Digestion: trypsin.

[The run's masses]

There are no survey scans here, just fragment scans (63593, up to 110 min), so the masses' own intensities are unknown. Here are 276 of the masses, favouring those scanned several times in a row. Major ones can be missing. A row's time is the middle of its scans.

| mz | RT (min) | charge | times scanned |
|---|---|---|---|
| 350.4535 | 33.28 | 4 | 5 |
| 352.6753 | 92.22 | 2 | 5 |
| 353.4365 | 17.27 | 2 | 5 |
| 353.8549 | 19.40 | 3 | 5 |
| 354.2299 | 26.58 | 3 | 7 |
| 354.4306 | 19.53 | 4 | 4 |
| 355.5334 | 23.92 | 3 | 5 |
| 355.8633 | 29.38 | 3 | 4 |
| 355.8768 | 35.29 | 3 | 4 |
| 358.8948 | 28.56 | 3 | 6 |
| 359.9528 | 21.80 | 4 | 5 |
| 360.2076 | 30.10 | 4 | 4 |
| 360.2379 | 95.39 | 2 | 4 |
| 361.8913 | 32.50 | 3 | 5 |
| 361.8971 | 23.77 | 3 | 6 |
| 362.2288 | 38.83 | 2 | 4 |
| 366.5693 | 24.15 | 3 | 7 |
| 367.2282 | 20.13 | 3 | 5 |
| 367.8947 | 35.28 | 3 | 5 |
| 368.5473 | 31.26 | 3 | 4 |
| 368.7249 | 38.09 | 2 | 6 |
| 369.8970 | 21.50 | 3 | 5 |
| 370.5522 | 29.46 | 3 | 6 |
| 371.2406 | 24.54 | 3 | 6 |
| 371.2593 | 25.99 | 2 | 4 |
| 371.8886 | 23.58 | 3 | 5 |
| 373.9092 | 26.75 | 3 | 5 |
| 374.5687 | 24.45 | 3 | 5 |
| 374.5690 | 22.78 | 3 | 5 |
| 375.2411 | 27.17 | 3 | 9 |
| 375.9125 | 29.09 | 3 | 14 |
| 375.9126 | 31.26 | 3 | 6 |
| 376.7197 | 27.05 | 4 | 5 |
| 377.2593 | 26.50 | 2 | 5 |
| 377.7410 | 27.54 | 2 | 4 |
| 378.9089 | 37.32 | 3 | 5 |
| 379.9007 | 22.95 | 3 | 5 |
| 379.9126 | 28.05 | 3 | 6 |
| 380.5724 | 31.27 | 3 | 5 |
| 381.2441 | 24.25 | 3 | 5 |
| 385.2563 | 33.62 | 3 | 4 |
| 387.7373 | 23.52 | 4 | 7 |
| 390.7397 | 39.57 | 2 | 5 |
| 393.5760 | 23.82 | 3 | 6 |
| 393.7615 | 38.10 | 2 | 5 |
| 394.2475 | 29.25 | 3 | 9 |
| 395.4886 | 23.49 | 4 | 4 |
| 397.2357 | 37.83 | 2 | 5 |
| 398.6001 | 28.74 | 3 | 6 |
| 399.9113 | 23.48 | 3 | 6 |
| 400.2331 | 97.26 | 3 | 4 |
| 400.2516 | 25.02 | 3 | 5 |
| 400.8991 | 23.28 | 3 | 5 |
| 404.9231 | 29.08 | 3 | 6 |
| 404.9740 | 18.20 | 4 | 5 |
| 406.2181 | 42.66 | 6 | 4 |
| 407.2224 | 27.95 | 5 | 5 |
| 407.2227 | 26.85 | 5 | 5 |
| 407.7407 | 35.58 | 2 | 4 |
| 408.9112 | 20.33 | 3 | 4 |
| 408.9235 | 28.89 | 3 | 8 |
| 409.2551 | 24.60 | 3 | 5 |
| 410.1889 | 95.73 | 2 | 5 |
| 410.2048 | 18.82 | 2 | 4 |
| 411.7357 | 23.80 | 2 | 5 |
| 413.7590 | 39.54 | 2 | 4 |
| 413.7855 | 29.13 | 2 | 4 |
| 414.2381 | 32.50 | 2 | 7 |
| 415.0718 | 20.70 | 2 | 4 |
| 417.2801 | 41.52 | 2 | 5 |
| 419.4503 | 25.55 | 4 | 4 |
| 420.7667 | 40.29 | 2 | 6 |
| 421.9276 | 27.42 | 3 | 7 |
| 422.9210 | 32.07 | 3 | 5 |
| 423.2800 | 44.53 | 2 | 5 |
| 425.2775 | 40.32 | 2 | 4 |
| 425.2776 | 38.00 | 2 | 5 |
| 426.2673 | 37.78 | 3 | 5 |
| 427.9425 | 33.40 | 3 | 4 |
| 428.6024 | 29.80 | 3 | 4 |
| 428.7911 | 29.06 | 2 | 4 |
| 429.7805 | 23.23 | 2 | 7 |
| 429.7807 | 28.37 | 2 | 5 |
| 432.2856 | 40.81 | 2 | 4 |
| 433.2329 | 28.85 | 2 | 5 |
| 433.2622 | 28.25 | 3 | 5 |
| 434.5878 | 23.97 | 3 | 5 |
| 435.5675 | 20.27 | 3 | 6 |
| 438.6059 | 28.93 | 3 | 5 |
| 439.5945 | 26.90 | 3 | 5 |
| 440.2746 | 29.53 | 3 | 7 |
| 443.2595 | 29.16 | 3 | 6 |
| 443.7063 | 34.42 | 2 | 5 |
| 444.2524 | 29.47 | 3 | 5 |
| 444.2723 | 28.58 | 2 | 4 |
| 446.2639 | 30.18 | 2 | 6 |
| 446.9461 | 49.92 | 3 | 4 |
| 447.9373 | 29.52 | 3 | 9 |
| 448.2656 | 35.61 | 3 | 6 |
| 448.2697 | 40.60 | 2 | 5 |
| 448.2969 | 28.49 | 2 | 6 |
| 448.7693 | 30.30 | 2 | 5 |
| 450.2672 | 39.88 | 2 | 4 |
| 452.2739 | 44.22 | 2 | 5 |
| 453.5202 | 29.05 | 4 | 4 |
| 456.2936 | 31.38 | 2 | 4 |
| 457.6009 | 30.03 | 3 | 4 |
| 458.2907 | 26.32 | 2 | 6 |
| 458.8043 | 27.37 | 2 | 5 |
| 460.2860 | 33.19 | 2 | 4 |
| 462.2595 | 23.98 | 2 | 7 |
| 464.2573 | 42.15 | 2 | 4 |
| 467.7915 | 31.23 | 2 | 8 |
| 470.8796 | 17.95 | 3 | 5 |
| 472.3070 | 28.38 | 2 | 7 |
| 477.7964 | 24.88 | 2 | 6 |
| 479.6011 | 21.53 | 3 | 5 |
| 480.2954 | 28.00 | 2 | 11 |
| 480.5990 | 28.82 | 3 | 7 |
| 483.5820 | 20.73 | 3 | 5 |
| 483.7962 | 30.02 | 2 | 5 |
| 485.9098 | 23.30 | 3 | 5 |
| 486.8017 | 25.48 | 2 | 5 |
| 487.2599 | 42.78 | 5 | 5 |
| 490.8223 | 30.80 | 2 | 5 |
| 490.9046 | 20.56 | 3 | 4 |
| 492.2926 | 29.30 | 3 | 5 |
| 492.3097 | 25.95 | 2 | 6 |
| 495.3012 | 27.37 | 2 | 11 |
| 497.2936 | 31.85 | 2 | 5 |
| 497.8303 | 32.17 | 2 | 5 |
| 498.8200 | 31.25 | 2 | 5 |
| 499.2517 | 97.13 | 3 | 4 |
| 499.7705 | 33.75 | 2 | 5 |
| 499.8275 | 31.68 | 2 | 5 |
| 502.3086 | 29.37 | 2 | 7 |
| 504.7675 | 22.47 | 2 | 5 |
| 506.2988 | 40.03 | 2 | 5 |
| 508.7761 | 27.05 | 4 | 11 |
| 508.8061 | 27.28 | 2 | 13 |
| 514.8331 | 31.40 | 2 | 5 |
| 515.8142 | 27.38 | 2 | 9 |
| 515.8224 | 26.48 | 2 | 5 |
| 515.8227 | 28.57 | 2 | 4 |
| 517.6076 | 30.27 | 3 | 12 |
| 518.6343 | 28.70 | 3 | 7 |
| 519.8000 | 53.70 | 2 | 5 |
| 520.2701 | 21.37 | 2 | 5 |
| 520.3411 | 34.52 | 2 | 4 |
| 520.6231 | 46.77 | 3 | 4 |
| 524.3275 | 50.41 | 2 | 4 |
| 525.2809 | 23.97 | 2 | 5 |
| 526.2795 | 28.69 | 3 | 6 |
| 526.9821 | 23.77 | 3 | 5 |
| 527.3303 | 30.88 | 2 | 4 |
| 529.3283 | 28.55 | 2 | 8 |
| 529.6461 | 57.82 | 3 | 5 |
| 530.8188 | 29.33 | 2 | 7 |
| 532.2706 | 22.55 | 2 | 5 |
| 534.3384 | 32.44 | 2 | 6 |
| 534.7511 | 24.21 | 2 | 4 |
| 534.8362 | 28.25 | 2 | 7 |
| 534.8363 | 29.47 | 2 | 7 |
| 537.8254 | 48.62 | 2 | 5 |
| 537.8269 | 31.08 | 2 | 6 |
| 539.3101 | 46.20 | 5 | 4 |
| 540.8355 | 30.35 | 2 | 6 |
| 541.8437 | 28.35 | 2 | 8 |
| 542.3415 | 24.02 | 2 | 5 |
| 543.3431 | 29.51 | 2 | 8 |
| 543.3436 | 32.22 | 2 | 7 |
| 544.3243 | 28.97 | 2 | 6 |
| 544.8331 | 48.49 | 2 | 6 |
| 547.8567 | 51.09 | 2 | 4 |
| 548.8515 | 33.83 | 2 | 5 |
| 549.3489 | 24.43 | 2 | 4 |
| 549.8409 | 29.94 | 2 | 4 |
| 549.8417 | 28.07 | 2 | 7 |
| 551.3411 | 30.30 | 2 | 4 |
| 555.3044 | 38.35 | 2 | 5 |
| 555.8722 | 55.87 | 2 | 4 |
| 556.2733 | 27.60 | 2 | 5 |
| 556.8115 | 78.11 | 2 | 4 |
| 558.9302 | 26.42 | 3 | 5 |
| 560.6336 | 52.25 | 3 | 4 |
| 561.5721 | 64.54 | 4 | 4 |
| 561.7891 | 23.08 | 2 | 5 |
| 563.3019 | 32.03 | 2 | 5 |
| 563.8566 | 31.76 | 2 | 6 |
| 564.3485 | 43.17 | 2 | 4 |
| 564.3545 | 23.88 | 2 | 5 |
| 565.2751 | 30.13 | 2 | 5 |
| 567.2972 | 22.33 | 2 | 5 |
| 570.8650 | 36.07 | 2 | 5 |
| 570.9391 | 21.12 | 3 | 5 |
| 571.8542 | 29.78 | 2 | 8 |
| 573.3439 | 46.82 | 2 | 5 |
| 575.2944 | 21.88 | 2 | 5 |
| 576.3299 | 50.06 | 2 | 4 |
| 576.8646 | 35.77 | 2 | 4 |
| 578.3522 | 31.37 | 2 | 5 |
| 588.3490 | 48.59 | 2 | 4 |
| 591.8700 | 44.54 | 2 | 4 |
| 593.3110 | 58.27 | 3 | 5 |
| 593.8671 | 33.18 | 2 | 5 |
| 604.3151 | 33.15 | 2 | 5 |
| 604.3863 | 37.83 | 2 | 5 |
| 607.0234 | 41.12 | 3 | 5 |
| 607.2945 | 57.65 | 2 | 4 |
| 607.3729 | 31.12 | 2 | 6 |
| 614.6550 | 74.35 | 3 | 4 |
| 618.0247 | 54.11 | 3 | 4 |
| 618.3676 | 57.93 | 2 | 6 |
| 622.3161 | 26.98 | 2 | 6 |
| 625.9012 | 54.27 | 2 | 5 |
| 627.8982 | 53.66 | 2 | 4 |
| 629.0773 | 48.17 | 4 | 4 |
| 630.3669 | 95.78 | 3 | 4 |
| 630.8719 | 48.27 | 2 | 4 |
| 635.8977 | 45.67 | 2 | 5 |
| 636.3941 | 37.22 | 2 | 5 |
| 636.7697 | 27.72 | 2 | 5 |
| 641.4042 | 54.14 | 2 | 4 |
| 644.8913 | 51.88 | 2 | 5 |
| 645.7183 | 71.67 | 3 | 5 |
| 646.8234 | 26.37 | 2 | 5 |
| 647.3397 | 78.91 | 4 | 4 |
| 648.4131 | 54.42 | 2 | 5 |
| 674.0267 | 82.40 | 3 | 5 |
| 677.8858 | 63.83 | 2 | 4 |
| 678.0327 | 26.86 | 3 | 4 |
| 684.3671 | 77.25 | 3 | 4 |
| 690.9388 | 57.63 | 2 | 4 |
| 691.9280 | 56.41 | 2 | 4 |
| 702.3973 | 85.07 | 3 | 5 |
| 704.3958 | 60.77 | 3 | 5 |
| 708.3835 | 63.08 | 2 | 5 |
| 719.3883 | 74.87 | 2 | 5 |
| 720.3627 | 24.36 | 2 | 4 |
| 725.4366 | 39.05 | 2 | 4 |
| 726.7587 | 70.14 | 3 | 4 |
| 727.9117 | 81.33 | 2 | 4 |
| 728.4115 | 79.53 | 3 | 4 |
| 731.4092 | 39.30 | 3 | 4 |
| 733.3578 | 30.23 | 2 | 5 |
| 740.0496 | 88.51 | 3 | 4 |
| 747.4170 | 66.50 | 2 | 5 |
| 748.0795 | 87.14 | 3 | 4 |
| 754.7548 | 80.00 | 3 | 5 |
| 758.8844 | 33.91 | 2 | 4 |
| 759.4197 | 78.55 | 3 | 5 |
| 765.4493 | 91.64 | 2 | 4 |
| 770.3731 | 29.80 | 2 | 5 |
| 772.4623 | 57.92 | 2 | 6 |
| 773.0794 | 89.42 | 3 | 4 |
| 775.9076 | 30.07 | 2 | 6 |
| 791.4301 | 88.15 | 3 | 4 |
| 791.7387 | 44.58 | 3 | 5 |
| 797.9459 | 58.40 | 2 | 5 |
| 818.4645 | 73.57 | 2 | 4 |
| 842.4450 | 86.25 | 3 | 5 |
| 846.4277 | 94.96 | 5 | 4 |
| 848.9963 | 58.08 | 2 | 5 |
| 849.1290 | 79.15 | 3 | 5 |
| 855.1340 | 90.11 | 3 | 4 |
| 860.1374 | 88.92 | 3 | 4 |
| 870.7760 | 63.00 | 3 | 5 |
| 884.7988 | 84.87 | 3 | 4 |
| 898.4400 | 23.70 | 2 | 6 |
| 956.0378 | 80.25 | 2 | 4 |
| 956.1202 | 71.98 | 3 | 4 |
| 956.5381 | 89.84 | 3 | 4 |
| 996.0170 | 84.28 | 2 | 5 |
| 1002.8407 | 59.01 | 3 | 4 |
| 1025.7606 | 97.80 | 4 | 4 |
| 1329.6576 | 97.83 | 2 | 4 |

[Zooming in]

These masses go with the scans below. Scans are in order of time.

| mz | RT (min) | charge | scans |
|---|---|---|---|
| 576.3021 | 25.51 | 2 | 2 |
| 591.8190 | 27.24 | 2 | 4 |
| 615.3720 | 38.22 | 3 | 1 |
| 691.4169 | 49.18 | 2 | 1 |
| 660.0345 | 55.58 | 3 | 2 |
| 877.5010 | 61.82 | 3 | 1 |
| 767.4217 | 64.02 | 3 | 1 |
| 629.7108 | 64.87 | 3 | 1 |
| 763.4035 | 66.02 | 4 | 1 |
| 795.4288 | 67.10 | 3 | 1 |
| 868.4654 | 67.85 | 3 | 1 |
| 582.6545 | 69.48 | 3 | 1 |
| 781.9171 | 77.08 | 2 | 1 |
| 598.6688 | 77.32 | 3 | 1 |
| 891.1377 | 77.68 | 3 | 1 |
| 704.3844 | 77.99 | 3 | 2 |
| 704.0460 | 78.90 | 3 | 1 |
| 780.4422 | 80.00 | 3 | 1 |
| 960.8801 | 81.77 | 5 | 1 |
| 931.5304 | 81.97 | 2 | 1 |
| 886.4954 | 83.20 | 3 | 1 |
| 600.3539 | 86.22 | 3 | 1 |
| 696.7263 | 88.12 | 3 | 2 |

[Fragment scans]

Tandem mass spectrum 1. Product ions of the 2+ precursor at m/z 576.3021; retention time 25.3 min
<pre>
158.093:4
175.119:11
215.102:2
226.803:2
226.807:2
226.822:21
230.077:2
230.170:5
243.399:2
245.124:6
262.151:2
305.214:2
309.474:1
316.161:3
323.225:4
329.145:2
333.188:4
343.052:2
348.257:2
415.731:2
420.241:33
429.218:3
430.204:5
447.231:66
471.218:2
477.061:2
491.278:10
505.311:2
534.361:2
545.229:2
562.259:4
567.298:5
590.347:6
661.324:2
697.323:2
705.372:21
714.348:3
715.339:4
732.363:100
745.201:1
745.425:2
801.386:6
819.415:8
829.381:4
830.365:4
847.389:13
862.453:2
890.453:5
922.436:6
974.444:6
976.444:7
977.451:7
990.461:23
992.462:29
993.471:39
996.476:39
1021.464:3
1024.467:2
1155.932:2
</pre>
Possible identities:
* (tmtpro)-N(deam)AVDNASR (0.99)
Peak labels:
  732.363 y7
  447.231 y4
  420.241 b1
  705.372 b4
  175.119 y1
  491.278 b2
  819.415 b5
  590.347 b3
  245.124 y2-17
  890.453 b6
  430.204 y4-17
  567.298 precursor-18^2
  158.093 y1-17
  715.339 y7-17
  562.259 y5
  333.188 y3
  714.348 y7-18
  316.161 y3-17
  429.218 y4-18
  545.229 y5-17
  305.214 tag ion
  661.324 y6
  230.077 int(DN)
  862.453 a6
  329.145 int(VDN)
  262.151 y2
  215.102 int(VD)

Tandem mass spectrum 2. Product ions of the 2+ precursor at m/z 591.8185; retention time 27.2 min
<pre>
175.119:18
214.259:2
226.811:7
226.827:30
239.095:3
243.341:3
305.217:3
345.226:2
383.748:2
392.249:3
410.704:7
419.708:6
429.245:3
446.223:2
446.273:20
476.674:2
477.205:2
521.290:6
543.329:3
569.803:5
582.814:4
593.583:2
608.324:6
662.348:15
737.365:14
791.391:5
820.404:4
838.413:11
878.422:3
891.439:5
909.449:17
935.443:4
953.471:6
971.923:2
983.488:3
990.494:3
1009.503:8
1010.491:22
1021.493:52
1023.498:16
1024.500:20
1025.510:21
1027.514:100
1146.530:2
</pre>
Possible identities:
* (tmtpro)-SESETAVR (0.99)
Peak labels:
  446.273 y4
  175.119 y1
  909.449 b6
  662.348 y6
  737.365 b4
  838.413 b5
  608.324 b3
  521.290 b2
  791.391 y7
  891.439 b6-18
  582.814 precursor-18^2
  820.404 b5-18
  392.249 b1
  429.245 y4-17
  305.217 tag ion
  345.226 y3

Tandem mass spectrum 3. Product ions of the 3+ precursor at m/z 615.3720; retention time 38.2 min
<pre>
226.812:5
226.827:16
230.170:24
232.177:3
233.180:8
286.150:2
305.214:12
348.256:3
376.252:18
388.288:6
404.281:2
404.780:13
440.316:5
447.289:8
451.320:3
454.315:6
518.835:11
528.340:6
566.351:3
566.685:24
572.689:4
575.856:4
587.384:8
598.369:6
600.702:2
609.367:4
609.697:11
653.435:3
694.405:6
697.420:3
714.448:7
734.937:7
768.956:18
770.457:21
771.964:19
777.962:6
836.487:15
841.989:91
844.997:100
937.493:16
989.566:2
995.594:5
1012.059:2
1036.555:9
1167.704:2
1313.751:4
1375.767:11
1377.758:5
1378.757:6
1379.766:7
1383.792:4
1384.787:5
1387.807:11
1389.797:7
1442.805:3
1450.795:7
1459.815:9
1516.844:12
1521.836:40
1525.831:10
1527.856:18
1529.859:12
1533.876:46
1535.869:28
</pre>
Possible identities:
* (tmtpro)-AK(tmtpro)VENK(tmtpro)DQ (0.90)
Peak labels:
  376.252 b1
  937.493 y5
  404.780 b2^2
  305.214 tag ion
  609.697 precursor-17^3
  518.835 b4^2
  1036.555 y6
  734.937 y7^2
  694.405 y3
  454.315 b3^2
  609.367 precursor-18^3
  575.856 b5^2
  348.256 a1

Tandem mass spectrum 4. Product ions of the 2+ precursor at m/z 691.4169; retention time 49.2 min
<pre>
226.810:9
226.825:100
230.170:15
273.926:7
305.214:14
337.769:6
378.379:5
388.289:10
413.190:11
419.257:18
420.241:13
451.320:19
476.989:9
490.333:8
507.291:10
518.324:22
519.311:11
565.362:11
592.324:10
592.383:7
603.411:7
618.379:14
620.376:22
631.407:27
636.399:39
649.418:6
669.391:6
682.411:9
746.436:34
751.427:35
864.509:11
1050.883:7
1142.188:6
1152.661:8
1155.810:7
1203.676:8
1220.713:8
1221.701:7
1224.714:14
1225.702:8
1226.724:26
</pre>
Possible identities:
* (tmtpro)-NVLN(deam)ANK(tmtpro) (0.99)
Peak labels:
  636.399 y3
  751.427 y4
  746.436 b4
  631.407 b3
  518.324 b2
  451.320 y1
  419.257 b1
  305.214 tag ion
  565.362 y2
  864.509 y5
  682.411 precursor-18^2
  490.333 a2
  603.411 a3

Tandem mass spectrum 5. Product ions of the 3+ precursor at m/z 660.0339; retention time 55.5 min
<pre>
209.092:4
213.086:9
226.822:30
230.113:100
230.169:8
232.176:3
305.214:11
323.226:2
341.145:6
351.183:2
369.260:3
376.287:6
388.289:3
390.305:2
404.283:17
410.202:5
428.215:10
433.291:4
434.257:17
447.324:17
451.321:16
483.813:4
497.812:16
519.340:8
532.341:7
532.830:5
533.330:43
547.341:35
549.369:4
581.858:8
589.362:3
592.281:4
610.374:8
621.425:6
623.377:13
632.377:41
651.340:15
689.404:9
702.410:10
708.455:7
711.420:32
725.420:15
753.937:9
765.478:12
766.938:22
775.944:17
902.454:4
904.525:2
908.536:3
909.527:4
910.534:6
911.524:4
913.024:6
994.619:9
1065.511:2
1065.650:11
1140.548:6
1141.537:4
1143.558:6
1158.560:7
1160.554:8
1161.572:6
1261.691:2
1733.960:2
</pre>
Possible identities:
* (tmtpro)-K(tmtpro)QEAPTWTPTPN (0.99)
Peak labels:
  230.113 y2
  533.330 b4^2
  632.377 b6^2
  766.938 b8-18^2
  775.944 b8^2
  497.812 b3^2
  725.420 b7^2
  623.377 b6-18^2
  1065.650 b4
  305.214 tag ion
  428.215 y4
  213.086 y2-17
  994.619 b3
  581.858 b5^2
  410.202 y4-18
  433.291 b2^2
  369.260 b1^2

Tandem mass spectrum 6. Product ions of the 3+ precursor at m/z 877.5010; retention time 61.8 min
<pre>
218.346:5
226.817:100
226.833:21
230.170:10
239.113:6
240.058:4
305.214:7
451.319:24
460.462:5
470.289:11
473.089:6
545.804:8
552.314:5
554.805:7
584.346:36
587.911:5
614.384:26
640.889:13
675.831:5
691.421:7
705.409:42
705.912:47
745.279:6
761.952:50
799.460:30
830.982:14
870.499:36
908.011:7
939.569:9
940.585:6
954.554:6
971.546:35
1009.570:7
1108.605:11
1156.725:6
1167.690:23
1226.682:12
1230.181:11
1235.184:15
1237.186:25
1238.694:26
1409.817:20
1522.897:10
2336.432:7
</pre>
Possible identities:
* (tmtpro)-SK(tmtpro)DIDIELHTAGQYK(tmtpro) (0.99)
Peak labels:
  761.952 b8^2
  705.912 b7^2 iso1
  705.409 b7^2
  870.499 y5
  584.346 b5^2
  971.546 y6
  799.460 y4
  614.384 y2
  451.319 y1
  1167.690 b5
  1409.817 b7
  640.889 b6^2
  1108.605 y7
  470.289 b3^2
  1522.897 b8
  939.569 b3
  545.804 y7-18^2
  305.214 tag ion
  554.805 y7^2
  908.011 b11-17^2
  239.113 int(HT)

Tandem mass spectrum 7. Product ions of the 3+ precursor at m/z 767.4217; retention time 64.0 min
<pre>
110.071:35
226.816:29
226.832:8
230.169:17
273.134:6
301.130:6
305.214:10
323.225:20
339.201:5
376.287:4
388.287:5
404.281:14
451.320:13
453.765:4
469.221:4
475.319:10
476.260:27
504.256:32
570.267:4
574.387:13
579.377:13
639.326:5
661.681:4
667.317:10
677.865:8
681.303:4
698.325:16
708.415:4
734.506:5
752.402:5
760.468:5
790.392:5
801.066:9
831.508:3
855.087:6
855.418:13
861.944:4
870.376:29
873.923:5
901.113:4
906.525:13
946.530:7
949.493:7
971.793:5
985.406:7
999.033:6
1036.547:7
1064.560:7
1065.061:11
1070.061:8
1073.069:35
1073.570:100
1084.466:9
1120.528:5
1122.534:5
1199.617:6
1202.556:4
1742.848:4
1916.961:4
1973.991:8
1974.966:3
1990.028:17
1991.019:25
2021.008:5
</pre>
Possible identities:
* (tmtpro)-VAVWADREYPTEGAK(tmtpro) (0.99)
Peak labels:
  404.281 b1
  906.525 y6
  579.377 y3
  855.418 y12-17^2
  451.320 y1
  574.387 b3
  305.214 tag ion
  475.319 b2
  677.865 y9^2
  946.530 b6
  760.468 b4
  453.765 y6^2
  376.287 a1
  708.415 y4
  831.508 b5

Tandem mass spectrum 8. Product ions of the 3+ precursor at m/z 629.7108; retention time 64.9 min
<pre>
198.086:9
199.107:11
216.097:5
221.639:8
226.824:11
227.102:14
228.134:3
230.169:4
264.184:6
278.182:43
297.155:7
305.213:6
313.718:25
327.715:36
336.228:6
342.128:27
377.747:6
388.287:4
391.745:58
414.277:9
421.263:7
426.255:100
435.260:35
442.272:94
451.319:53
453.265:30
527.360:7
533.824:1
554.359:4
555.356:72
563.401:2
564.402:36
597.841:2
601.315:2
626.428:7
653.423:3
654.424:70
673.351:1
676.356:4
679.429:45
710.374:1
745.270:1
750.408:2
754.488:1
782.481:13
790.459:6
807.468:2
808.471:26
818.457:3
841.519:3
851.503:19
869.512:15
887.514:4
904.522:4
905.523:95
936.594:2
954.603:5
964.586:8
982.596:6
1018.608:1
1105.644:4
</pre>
Possible identities:
* (tmtpro)-HLVQSLPEDLK(tmtpro) (0.99)
Peak labels:
  426.255 b5-18^2
  905.523 y5
  442.272 b1
  555.356 b2
  654.424 b3
  391.745 b4^2
  451.319 y1
  679.429 y3
  278.182 b2^2
  564.402 y2
  327.715 b3^2
  435.260 b5^2
  453.265 y5^2
  342.128 int(PED)
  808.471 y4
  851.503 b5-18
  869.512 b5
  227.102 int(PE)
  782.481 b4
  199.107 int(PE-28)
  414.277 a1
  198.086 int(QS-18)
  221.639 b1^2
  964.586 b6-18
  527.360 a2
  626.428 a3
  305.213 tag ion
  982.596 b6
  790.459 y4-18
  216.097 int(QS)
  954.603 a6
  887.514 y5-18
  1105.644 y7
  841.519 a5
  228.134 int(VQ)
  754.488 a4
  1018.608 y6

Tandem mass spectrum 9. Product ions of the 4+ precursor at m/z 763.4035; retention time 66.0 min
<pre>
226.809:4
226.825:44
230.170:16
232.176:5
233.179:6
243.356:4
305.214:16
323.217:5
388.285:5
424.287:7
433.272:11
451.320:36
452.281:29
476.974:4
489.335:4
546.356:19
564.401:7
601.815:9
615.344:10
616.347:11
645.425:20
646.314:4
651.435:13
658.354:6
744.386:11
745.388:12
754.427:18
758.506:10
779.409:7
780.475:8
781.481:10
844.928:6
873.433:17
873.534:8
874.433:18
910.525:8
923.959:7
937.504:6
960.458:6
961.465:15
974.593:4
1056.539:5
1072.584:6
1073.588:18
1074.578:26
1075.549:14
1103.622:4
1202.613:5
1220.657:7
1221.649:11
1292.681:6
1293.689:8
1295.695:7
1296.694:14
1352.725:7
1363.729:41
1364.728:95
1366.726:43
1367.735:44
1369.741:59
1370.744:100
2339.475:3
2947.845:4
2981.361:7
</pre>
Possible identities:
* (tmtpro)-QIVLDTETTGMNQIGAHYEGHK(tmtpro) (0.99)
Peak labels:
  451.320 y1
  645.425 b3
  546.356 b2
  873.433 y13^2
  305.214 tag ion
  433.272 b1
  758.506 b4
  601.815 y8^2
  873.534 b5
  779.409 y11^2
  923.959 y14^2
  937.504 y5
  658.354 y9^2
  844.928 y12^2
  1202.613 y8
  1056.539 y6-18
  1103.622 b7
  974.593 b6
Probably mixed in: (tmtpro)-FYEESLK(tmtpro) [z=2] - y2 564.401, b2 615.344, y3 651.435, b3 744.386, y4 780.475, b5 960.458, y6 1072.584

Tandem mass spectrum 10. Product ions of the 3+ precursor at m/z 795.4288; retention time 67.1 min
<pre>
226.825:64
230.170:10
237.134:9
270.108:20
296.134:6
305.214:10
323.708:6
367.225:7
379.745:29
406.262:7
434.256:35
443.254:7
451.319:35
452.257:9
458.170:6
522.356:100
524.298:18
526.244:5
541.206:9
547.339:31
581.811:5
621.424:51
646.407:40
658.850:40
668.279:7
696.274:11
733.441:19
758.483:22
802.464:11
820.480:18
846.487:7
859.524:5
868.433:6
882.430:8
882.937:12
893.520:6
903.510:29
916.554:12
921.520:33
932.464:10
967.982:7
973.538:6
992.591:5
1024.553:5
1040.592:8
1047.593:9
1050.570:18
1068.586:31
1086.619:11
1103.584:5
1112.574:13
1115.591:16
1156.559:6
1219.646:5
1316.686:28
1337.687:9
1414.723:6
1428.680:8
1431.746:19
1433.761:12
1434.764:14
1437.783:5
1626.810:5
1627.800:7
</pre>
Possible identities:
* (tmtpro)-EIVSSTFPGDMGTHVAK(tmtpro) (0.99)
Peak labels:
  522.356 y2
  621.424 y3
  646.407 b3
  658.850 y10^2
  434.256 b1
  451.319 y1
  921.520 b6
  547.339 b2
  1068.586 b7
  379.745 y4^2
  903.510 b6-18
  1316.686 y10
  758.483 y4
  270.108 int(PGD)
  733.441 b4
  524.298 y7^2
  820.480 b5
  1050.570 b7-18
  882.937 b14^2 iso1
  916.554 y6
  802.464 b5-18
  305.214 tag ion
  1337.687 b10
  237.134 int(HV)
  1047.593 y7
  882.430 b14^2
  1040.592 a7
  1627.800 b13 iso1
  406.262 a1
  458.170 int(PGDMG)
  296.134 int(GTH)
  893.520 a6
  1219.646 y9
  1626.810 b13
  581.811 y8^2
  859.524 y5

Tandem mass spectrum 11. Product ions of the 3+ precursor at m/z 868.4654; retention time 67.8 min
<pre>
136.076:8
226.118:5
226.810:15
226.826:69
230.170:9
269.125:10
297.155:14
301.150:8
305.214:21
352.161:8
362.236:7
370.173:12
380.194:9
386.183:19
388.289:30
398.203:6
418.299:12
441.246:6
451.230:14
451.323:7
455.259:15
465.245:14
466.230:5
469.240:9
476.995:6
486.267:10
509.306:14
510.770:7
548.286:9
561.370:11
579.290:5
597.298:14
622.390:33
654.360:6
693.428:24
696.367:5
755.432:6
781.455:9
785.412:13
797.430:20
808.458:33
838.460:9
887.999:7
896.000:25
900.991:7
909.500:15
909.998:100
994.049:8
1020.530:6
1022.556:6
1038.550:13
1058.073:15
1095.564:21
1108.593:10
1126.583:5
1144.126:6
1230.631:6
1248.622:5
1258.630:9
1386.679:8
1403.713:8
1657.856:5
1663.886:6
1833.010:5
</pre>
Possible identities:
* (tmtpro)-GFIADTEGYQK(tmtpro)PAGATAQVA (0.99)
Peak labels:
  909.998 b11^2
  622.390 b3
  808.458 b5
  693.428 b4
  1095.564 b8
  305.214 tag ion
  909.500 b6
  1058.073 b15^2
  297.155 int(PAGA)
  509.306 b2
  785.412 y9
  1038.550 b7
  561.370 int(QK(tmtpro))
  1108.593 b16^2
  781.455 int(GYQK(tmtpro))
  469.240 int(PAGATA)
  1258.630 b9
  136.076 immonium Y
  1386.679 b10
  994.049 b13^2
  301.150 int(TAQ)
  362.236 b1
  900.991 b11-18^2
  398.203 int(PAGAT)
  1020.530 b7-18
  1230.631 a9
  1144.126 b17^2
  1022.556 b14^2
  226.118 int(PAG)

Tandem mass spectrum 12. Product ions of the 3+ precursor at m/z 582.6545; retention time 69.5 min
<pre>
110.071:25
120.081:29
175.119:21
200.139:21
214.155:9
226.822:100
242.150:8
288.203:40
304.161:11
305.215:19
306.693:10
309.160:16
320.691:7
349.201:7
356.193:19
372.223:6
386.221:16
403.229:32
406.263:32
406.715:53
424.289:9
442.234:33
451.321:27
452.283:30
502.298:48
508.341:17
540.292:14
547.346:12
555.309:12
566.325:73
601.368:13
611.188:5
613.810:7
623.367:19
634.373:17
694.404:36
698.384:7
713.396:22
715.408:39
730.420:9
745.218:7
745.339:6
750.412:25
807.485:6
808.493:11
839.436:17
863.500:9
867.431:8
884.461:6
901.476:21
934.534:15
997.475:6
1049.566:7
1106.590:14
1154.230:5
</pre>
Possible identities:
* (tmtpro)-TPHGDAITVFDLR (0.99)
Peak labels:
  406.715 b5^2
  288.203 y2
  442.234 b6^2
  406.263 b1
  403.229 y3
  120.081 immonium F
  750.412 y6
  110.071 immonium H
  175.119 y1
  305.215 tag ion
  934.534 y8
  540.292 b8-18^2
  1106.590 y10
  863.500 y7
  320.691 b3^2
  1049.566 y9
  349.201 b4^2
  613.810 y11-17^2

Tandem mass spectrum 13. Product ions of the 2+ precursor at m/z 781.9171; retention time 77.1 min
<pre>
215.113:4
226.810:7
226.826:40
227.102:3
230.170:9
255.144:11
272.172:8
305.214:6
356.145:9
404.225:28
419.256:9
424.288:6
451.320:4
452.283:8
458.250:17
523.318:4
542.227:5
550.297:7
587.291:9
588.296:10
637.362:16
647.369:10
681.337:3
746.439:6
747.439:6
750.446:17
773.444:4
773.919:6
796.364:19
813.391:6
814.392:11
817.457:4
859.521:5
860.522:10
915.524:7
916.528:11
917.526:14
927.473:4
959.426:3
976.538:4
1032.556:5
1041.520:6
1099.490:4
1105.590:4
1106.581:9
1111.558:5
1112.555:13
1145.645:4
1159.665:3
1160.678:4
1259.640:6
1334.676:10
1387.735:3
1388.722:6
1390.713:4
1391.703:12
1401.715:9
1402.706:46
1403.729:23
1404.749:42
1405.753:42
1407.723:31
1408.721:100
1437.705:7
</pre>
Possible identities:
* (tmtpro)-FANLPEEWPR (0.99)
Peak labels:
  796.364 y6-17
  458.250 y3
  750.446 b4
  637.362 b3
  255.144 y2-17
  587.291 y4
  272.172 y2
  452.283 b1
  424.288 a1
  813.391 y6
  1388.722 b9
  305.214 tag ion
  1111.558 y9
  1105.590 b7
  976.538 b6
  523.318 b2

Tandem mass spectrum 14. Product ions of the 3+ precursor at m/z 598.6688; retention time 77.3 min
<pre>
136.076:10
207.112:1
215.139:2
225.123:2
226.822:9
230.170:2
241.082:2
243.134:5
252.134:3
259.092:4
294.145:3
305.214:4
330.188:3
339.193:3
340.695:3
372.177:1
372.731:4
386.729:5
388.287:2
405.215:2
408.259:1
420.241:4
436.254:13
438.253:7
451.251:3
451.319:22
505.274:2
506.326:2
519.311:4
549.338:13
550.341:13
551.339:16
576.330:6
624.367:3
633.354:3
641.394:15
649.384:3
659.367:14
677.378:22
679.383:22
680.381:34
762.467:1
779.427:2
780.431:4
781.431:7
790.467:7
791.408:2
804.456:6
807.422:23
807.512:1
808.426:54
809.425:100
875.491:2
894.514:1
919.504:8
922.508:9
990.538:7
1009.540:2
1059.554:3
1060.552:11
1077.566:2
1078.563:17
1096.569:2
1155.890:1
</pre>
Possible identities: unassigned

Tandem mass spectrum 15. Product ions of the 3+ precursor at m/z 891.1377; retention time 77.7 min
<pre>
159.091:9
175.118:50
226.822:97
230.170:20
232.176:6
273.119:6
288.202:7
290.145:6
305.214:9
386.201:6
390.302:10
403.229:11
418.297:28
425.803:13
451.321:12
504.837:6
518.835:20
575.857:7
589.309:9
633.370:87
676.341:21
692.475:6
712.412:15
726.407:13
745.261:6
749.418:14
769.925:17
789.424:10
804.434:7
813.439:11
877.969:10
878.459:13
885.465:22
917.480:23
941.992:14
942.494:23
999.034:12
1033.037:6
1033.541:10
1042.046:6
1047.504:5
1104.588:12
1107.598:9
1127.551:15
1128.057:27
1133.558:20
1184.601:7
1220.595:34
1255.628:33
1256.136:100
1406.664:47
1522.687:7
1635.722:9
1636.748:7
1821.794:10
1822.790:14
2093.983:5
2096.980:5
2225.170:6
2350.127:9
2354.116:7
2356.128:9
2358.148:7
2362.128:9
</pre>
Possible identities:
* (tmtpro)-IK(tmtpro)GENDWSSEQLSWLDR (0.99)
Peak labels:
  633.370 b6^2
  175.118 y1
  1406.664 y11
  1220.595 y10
  418.297 b1
  1128.057 y16^2 iso1
  942.494 b11^2 iso1
  917.480 y7
  885.465 precursor-17^3
  676.341 y5
  518.835 b4^2
  1133.558 y9
  769.925 b8^2
  1127.551 y16^2
  941.992 b11^2
  1822.790 y15 iso1
  425.803 b2^2
  726.407 b7^2
  813.439 b9^2
  403.229 y3
  789.424 y6
  877.969 b10^2
  1033.541 b13-17^2
  390.302 a1
  1821.794 y15
  1635.722 y13
  589.309 y4
  159.091 immonium W
  305.214 tag ion
  804.434 b9-18^2
  575.857 b5^2
  273.119 y2-17
  290.145 y2
  386.201 y3-17
  1033.037 b13-18^2
  1042.046 b13^2

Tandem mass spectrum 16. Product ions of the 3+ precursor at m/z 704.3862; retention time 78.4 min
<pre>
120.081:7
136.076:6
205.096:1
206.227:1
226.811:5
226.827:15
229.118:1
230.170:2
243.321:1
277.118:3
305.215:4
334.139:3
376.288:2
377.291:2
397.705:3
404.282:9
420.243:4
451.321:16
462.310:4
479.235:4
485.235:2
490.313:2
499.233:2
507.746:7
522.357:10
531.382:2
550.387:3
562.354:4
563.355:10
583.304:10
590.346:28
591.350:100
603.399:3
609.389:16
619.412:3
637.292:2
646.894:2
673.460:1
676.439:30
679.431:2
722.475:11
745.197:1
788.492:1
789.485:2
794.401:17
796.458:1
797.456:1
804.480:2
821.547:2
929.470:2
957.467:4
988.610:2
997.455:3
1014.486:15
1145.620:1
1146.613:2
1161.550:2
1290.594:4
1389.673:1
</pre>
Possible identities:
* (tmtpro)-DYPNYGFEVISAK(tmtpro) (0.90)
Peak labels:
  794.401 b4
  609.389 y3
  451.321 y1
  1014.486 b6
  722.475 y4
  583.304 b2
  522.357 y2
  120.081 immonium F
  136.076 immonium Y
  957.467 b5
  1290.594 b8
  420.243 b1
  305.215 tag ion
  334.139 int(GFE)
  997.455 b6-17
  929.470 a5
  821.547 y5
  1161.550 b7
  1389.673 b9

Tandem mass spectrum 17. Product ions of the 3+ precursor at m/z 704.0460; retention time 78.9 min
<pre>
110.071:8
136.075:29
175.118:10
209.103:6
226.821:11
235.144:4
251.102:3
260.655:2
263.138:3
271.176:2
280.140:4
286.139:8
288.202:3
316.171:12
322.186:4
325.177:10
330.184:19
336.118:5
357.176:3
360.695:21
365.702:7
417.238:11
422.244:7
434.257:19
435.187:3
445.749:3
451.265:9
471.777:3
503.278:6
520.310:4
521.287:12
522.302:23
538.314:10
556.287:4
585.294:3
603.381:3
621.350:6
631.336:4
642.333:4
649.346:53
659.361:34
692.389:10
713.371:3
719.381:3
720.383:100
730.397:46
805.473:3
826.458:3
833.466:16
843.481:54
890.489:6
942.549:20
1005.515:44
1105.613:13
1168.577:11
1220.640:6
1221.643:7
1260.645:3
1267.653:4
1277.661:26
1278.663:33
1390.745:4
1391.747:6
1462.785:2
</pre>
Possible identities:
* (tmtpro)-ESQAIGDYVLAHAYLR (0.99)
Peak labels:
  720.383 b4
  843.481 y7
  649.346 b3
  730.397 y6
  1005.515 b7
  659.361 y5
  1278.663 y11 iso1
  136.075 immonium Y
  1277.661 y11
  522.302 y4
  942.549 y8
  434.257 b1
  330.184 y5^2
  833.466 b5
  1105.613 y9
  521.287 b2
  1168.577 b8
  692.389 a4
  175.118 y1
  451.265 y3
  110.071 immonium H
  286.139 int(IGD)
  365.702 y6^2
  1221.643 y10 iso1
  422.244 y7^2
  1391.747 y12 iso1
  1220.640 y10
  503.278 b2-18
  209.103 int(AH)
  890.489 b6
  621.350 a3
  336.118 int(GDY)
  1267.653 b9
  1390.745 y12
  280.140 int(AHA)
  322.186 int(LAH)
  631.336 b3-18
  642.333 y5-17
  235.144 int(YV-28)
  471.777 y8^2
  357.176 int(AIGD)
  805.473 a5
  826.458 y7-17
  263.138 int(YV)
  713.371 y6-17
  288.202 y2
  1260.645 y11-17
  435.187 int(GDYV)
  271.176 y2-17

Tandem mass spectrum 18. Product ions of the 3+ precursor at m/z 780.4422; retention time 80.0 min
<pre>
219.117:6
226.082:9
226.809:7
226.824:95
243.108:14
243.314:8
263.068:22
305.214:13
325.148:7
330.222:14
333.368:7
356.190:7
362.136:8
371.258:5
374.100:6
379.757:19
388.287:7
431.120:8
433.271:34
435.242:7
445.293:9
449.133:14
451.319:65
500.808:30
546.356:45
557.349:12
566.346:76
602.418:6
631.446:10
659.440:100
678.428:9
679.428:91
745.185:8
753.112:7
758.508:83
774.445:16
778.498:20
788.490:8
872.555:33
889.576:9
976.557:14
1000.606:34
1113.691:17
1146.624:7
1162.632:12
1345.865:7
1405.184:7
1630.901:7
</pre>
Possible identities:
* (tmtpro)-QLLVNQLGEDM(ox)VLDK(tmtpro) (0.99)
Peak labels:
  659.440 b3
  679.428 y3
  758.508 b4
  566.346 y2
  451.319 y1
  546.356 b2
  433.271 b1
  1000.606 b6
  872.555 b5
  263.068 int(DM(ox))
  778.498 y4
  1113.691 b7
  243.108 int(NQ)
  976.557 y6-64
  449.133 int(GEDM(ox))
  305.214 tag ion
  1162.632 y8-64
  631.446 a3
  362.136 int(DM(ox)V)
  356.190 int(NQL)

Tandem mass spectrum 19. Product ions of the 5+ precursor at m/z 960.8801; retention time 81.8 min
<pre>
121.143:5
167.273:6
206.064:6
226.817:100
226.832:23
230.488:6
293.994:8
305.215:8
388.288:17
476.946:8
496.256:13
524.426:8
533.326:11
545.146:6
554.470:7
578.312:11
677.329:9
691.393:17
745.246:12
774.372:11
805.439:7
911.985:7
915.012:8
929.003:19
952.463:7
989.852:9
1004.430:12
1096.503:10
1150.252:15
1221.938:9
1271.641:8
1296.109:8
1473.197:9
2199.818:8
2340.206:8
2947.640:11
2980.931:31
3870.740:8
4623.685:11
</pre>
Possible identities:
* (tmtpro)-DSAINEGFNTAK(tmtpro)PWADAVISNRPFAGNTGSVDDNDEIQR (0.60)
Peak labels:
  929.003 b12^2
  691.393 b4
  1004.430 y8
  578.312 b3
  774.372 y6
  1096.503 y20^2
  305.215 tag ion
  805.439 b5

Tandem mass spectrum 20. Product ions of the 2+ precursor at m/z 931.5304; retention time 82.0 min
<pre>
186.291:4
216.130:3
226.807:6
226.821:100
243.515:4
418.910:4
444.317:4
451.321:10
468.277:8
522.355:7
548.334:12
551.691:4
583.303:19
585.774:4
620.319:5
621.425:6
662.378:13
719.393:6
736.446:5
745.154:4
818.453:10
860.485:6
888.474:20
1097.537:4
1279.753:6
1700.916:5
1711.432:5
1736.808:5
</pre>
Possible identities:
* (tmtpro)-YDPYAVLDVAK(tmtpro) (0.99)
Peak labels:
  583.303 b2
  451.321 y1
  468.277 b1
  522.355 y2
  621.425 y3
  1279.753 y9
  736.446 y4

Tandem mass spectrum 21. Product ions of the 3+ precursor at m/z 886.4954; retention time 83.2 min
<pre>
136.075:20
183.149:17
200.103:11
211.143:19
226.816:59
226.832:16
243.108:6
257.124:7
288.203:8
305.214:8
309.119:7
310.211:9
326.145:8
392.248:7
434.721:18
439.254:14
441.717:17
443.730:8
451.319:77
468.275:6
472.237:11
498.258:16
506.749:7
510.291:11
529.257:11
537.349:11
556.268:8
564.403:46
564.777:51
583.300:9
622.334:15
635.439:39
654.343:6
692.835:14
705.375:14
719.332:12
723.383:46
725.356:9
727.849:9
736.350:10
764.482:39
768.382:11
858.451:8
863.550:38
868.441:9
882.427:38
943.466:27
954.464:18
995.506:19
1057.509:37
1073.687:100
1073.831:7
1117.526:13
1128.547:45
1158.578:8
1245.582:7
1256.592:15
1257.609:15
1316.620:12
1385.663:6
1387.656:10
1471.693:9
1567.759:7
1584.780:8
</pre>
Possible identities:
* (tmtpro)-SETTYGNAQQSLPIVEALK(tmtpro) (0.99)
Peak labels:
  1073.687 y7
  451.319 y1
  564.403 y2
  723.383 b4
  1128.547 b8
  764.482 y4
  635.439 y3
  863.550 y5
  1057.509 b7
  943.466 b6
  136.075 immonium Y
  211.143 int(LP)
  183.149 int(LP-28)
  622.334 b3
  705.375 b4-18
  439.254 int(PIVE)
  200.103 int(AQ)
  537.349 y7^2
  510.291 int(PIVEA)
  1471.693 b11
  310.211 int(PIV)
  868.441 b5-18
  1584.780 b12
  305.214 tag ion
  257.124 int(QQ)
  392.248 b1
  1567.759 b12-17
  243.108 int(GNA)
Probably mixed in: (tmtpro)-YDANNIYLAAQYTQTYNATR [z=3] - b2 583.300, b3 654.343, y6 725.356, b4 768.382, b5 882.427, y8 954.464, b6 995.506, y9 1117.526, b7 1158.578, y10 1245.582, y11 1316.620, y12 1387.656

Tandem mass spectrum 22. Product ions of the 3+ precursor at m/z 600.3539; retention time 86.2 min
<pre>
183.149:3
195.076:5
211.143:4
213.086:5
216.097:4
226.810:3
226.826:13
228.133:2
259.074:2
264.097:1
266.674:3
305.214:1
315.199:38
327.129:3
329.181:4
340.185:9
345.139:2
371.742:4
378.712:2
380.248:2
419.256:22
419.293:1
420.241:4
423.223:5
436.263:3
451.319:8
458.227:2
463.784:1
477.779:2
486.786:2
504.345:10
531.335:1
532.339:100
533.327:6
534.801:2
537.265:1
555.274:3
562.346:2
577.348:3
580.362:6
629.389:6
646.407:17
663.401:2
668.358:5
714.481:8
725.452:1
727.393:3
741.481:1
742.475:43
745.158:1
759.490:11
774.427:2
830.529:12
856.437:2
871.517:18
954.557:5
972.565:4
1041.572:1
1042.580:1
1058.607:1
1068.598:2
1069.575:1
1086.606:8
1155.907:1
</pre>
Possible identities:
* (tmtpro)-DILLAIEM(ox)EK(tmtpro) (0.99)
Peak labels:
  646.407 b3
  830.529 b5
  759.490 b4
  451.319 y1
  533.327 b2
  580.362 y2
  420.241 b1
  727.393 y3
  663.401 y3-64
  856.437 y4
  562.346 y2-18
  305.214 tag ion
  741.481 b4-18

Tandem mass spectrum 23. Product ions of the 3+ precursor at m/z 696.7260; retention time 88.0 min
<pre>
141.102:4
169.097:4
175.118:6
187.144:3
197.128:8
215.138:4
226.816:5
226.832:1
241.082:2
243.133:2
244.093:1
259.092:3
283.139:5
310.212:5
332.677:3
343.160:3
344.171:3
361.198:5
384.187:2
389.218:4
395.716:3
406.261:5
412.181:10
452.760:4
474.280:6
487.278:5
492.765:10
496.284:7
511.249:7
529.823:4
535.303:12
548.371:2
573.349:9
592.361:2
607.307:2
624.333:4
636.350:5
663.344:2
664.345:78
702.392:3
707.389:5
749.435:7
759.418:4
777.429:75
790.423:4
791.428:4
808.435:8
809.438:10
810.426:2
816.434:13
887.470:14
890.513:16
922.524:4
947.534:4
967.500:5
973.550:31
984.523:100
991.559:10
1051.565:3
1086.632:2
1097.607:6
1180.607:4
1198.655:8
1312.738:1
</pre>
Possible identities:
* (tmtpro)-TEELLTLPANEVLWR (0.99)
Peak labels:
  984.523 y8
  664.345 b3
  777.429 b4
  973.550 b6-18
  890.513 b5
  887.470 y7
  816.434 y6
  535.303 b2
  991.559 b6
  412.181 int(PANE)
  492.765 y8^2
  573.349 y4
  1198.655 y10
  197.128 int(LT-18)
  511.249 int(PANEV)
  749.435 a4
  175.118 y1
  474.280 y3
  1097.607 y9
  636.350 a3
  406.261 b1
  361.198 y2
  967.500 y8-17
  283.139 int(PAN)
  759.418 b4-18
  624.333 int(PANEVL)
  169.097 int(PA)
  215.138 int(LT)
  141.102 int(PA-28)
  702.392 y5
  259.092 int(EE)
  344.171 y2-17
  187.144 int(LT-28)
  343.160 int(NEV)
  1086.632 b7-18
  241.082 int(EE-18)
  243.133 int(EL)
  244.093 int(NE)

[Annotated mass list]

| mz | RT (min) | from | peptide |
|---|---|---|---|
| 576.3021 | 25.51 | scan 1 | (tmtpro)-N(deam)AVDNASR |
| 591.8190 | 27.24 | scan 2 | (tmtpro)-SESETAVR |
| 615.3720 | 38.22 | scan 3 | (tmtpro)-AK(tmtpro)VENK(tmtpro)DQ |
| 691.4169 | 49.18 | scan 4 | (tmtpro)-NVLN(deam)ANK(tmtpro) |
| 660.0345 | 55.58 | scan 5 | (tmtpro)-K(tmtpro)QEAPTWTPTPN |
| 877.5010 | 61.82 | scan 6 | (tmtpro)-SK(tmtpro)DIDIELHTAGQYK(tmtpro) |
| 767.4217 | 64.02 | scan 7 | (tmtpro)-VAVWADREYPTEGAK(tmtpro) |
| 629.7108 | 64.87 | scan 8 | (tmtpro)-HLVQSLPEDLK(tmtpro) |
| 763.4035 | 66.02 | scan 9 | (tmtpro)-QIVLDTETTGMNQIGAHYEGHK(tmtpro) |
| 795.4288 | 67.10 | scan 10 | (tmtpro)-EIVSSTFPGDMGTHVAK(tmtpro) |
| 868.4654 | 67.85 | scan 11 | (tmtpro)-GFIADTEGYQK(tmtpro)PAGATAQVA |
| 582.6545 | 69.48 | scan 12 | (tmtpro)-TPHGDAITVFDLR |
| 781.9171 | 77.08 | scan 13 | (tmtpro)-FANLPEEWPR |
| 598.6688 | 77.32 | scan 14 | no label |
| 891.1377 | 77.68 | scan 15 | (tmtpro)-IK(tmtpro)GENDWSSEQLSWLDR |
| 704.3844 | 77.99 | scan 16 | (tmtpro)-DYPNYGFEVISAK(tmtpro) |
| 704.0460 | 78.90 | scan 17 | (tmtpro)-ESQAIGDYVLAHAYLR |
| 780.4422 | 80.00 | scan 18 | (tmtpro)-QLLVNQLGEDM(ox)VLDK(tmtpro) |
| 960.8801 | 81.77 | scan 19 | (tmtpro)-DSAINEGFNTAK(tmtpro)PWADAVISNRPFAGNTGSVDDNDEIQR (uncertain) |
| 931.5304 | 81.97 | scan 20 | (tmtpro)-YDPYAVLDVAK(tmtpro) |
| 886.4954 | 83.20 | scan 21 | (tmtpro)-SETTYGNAQQSLPIVEALK(tmtpro) |
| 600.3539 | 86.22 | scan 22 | (tmtpro)-DILLAIEM(ox)EK(tmtpro) |
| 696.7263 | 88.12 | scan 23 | (tmtpro)-TEELLTLPANEVLWR |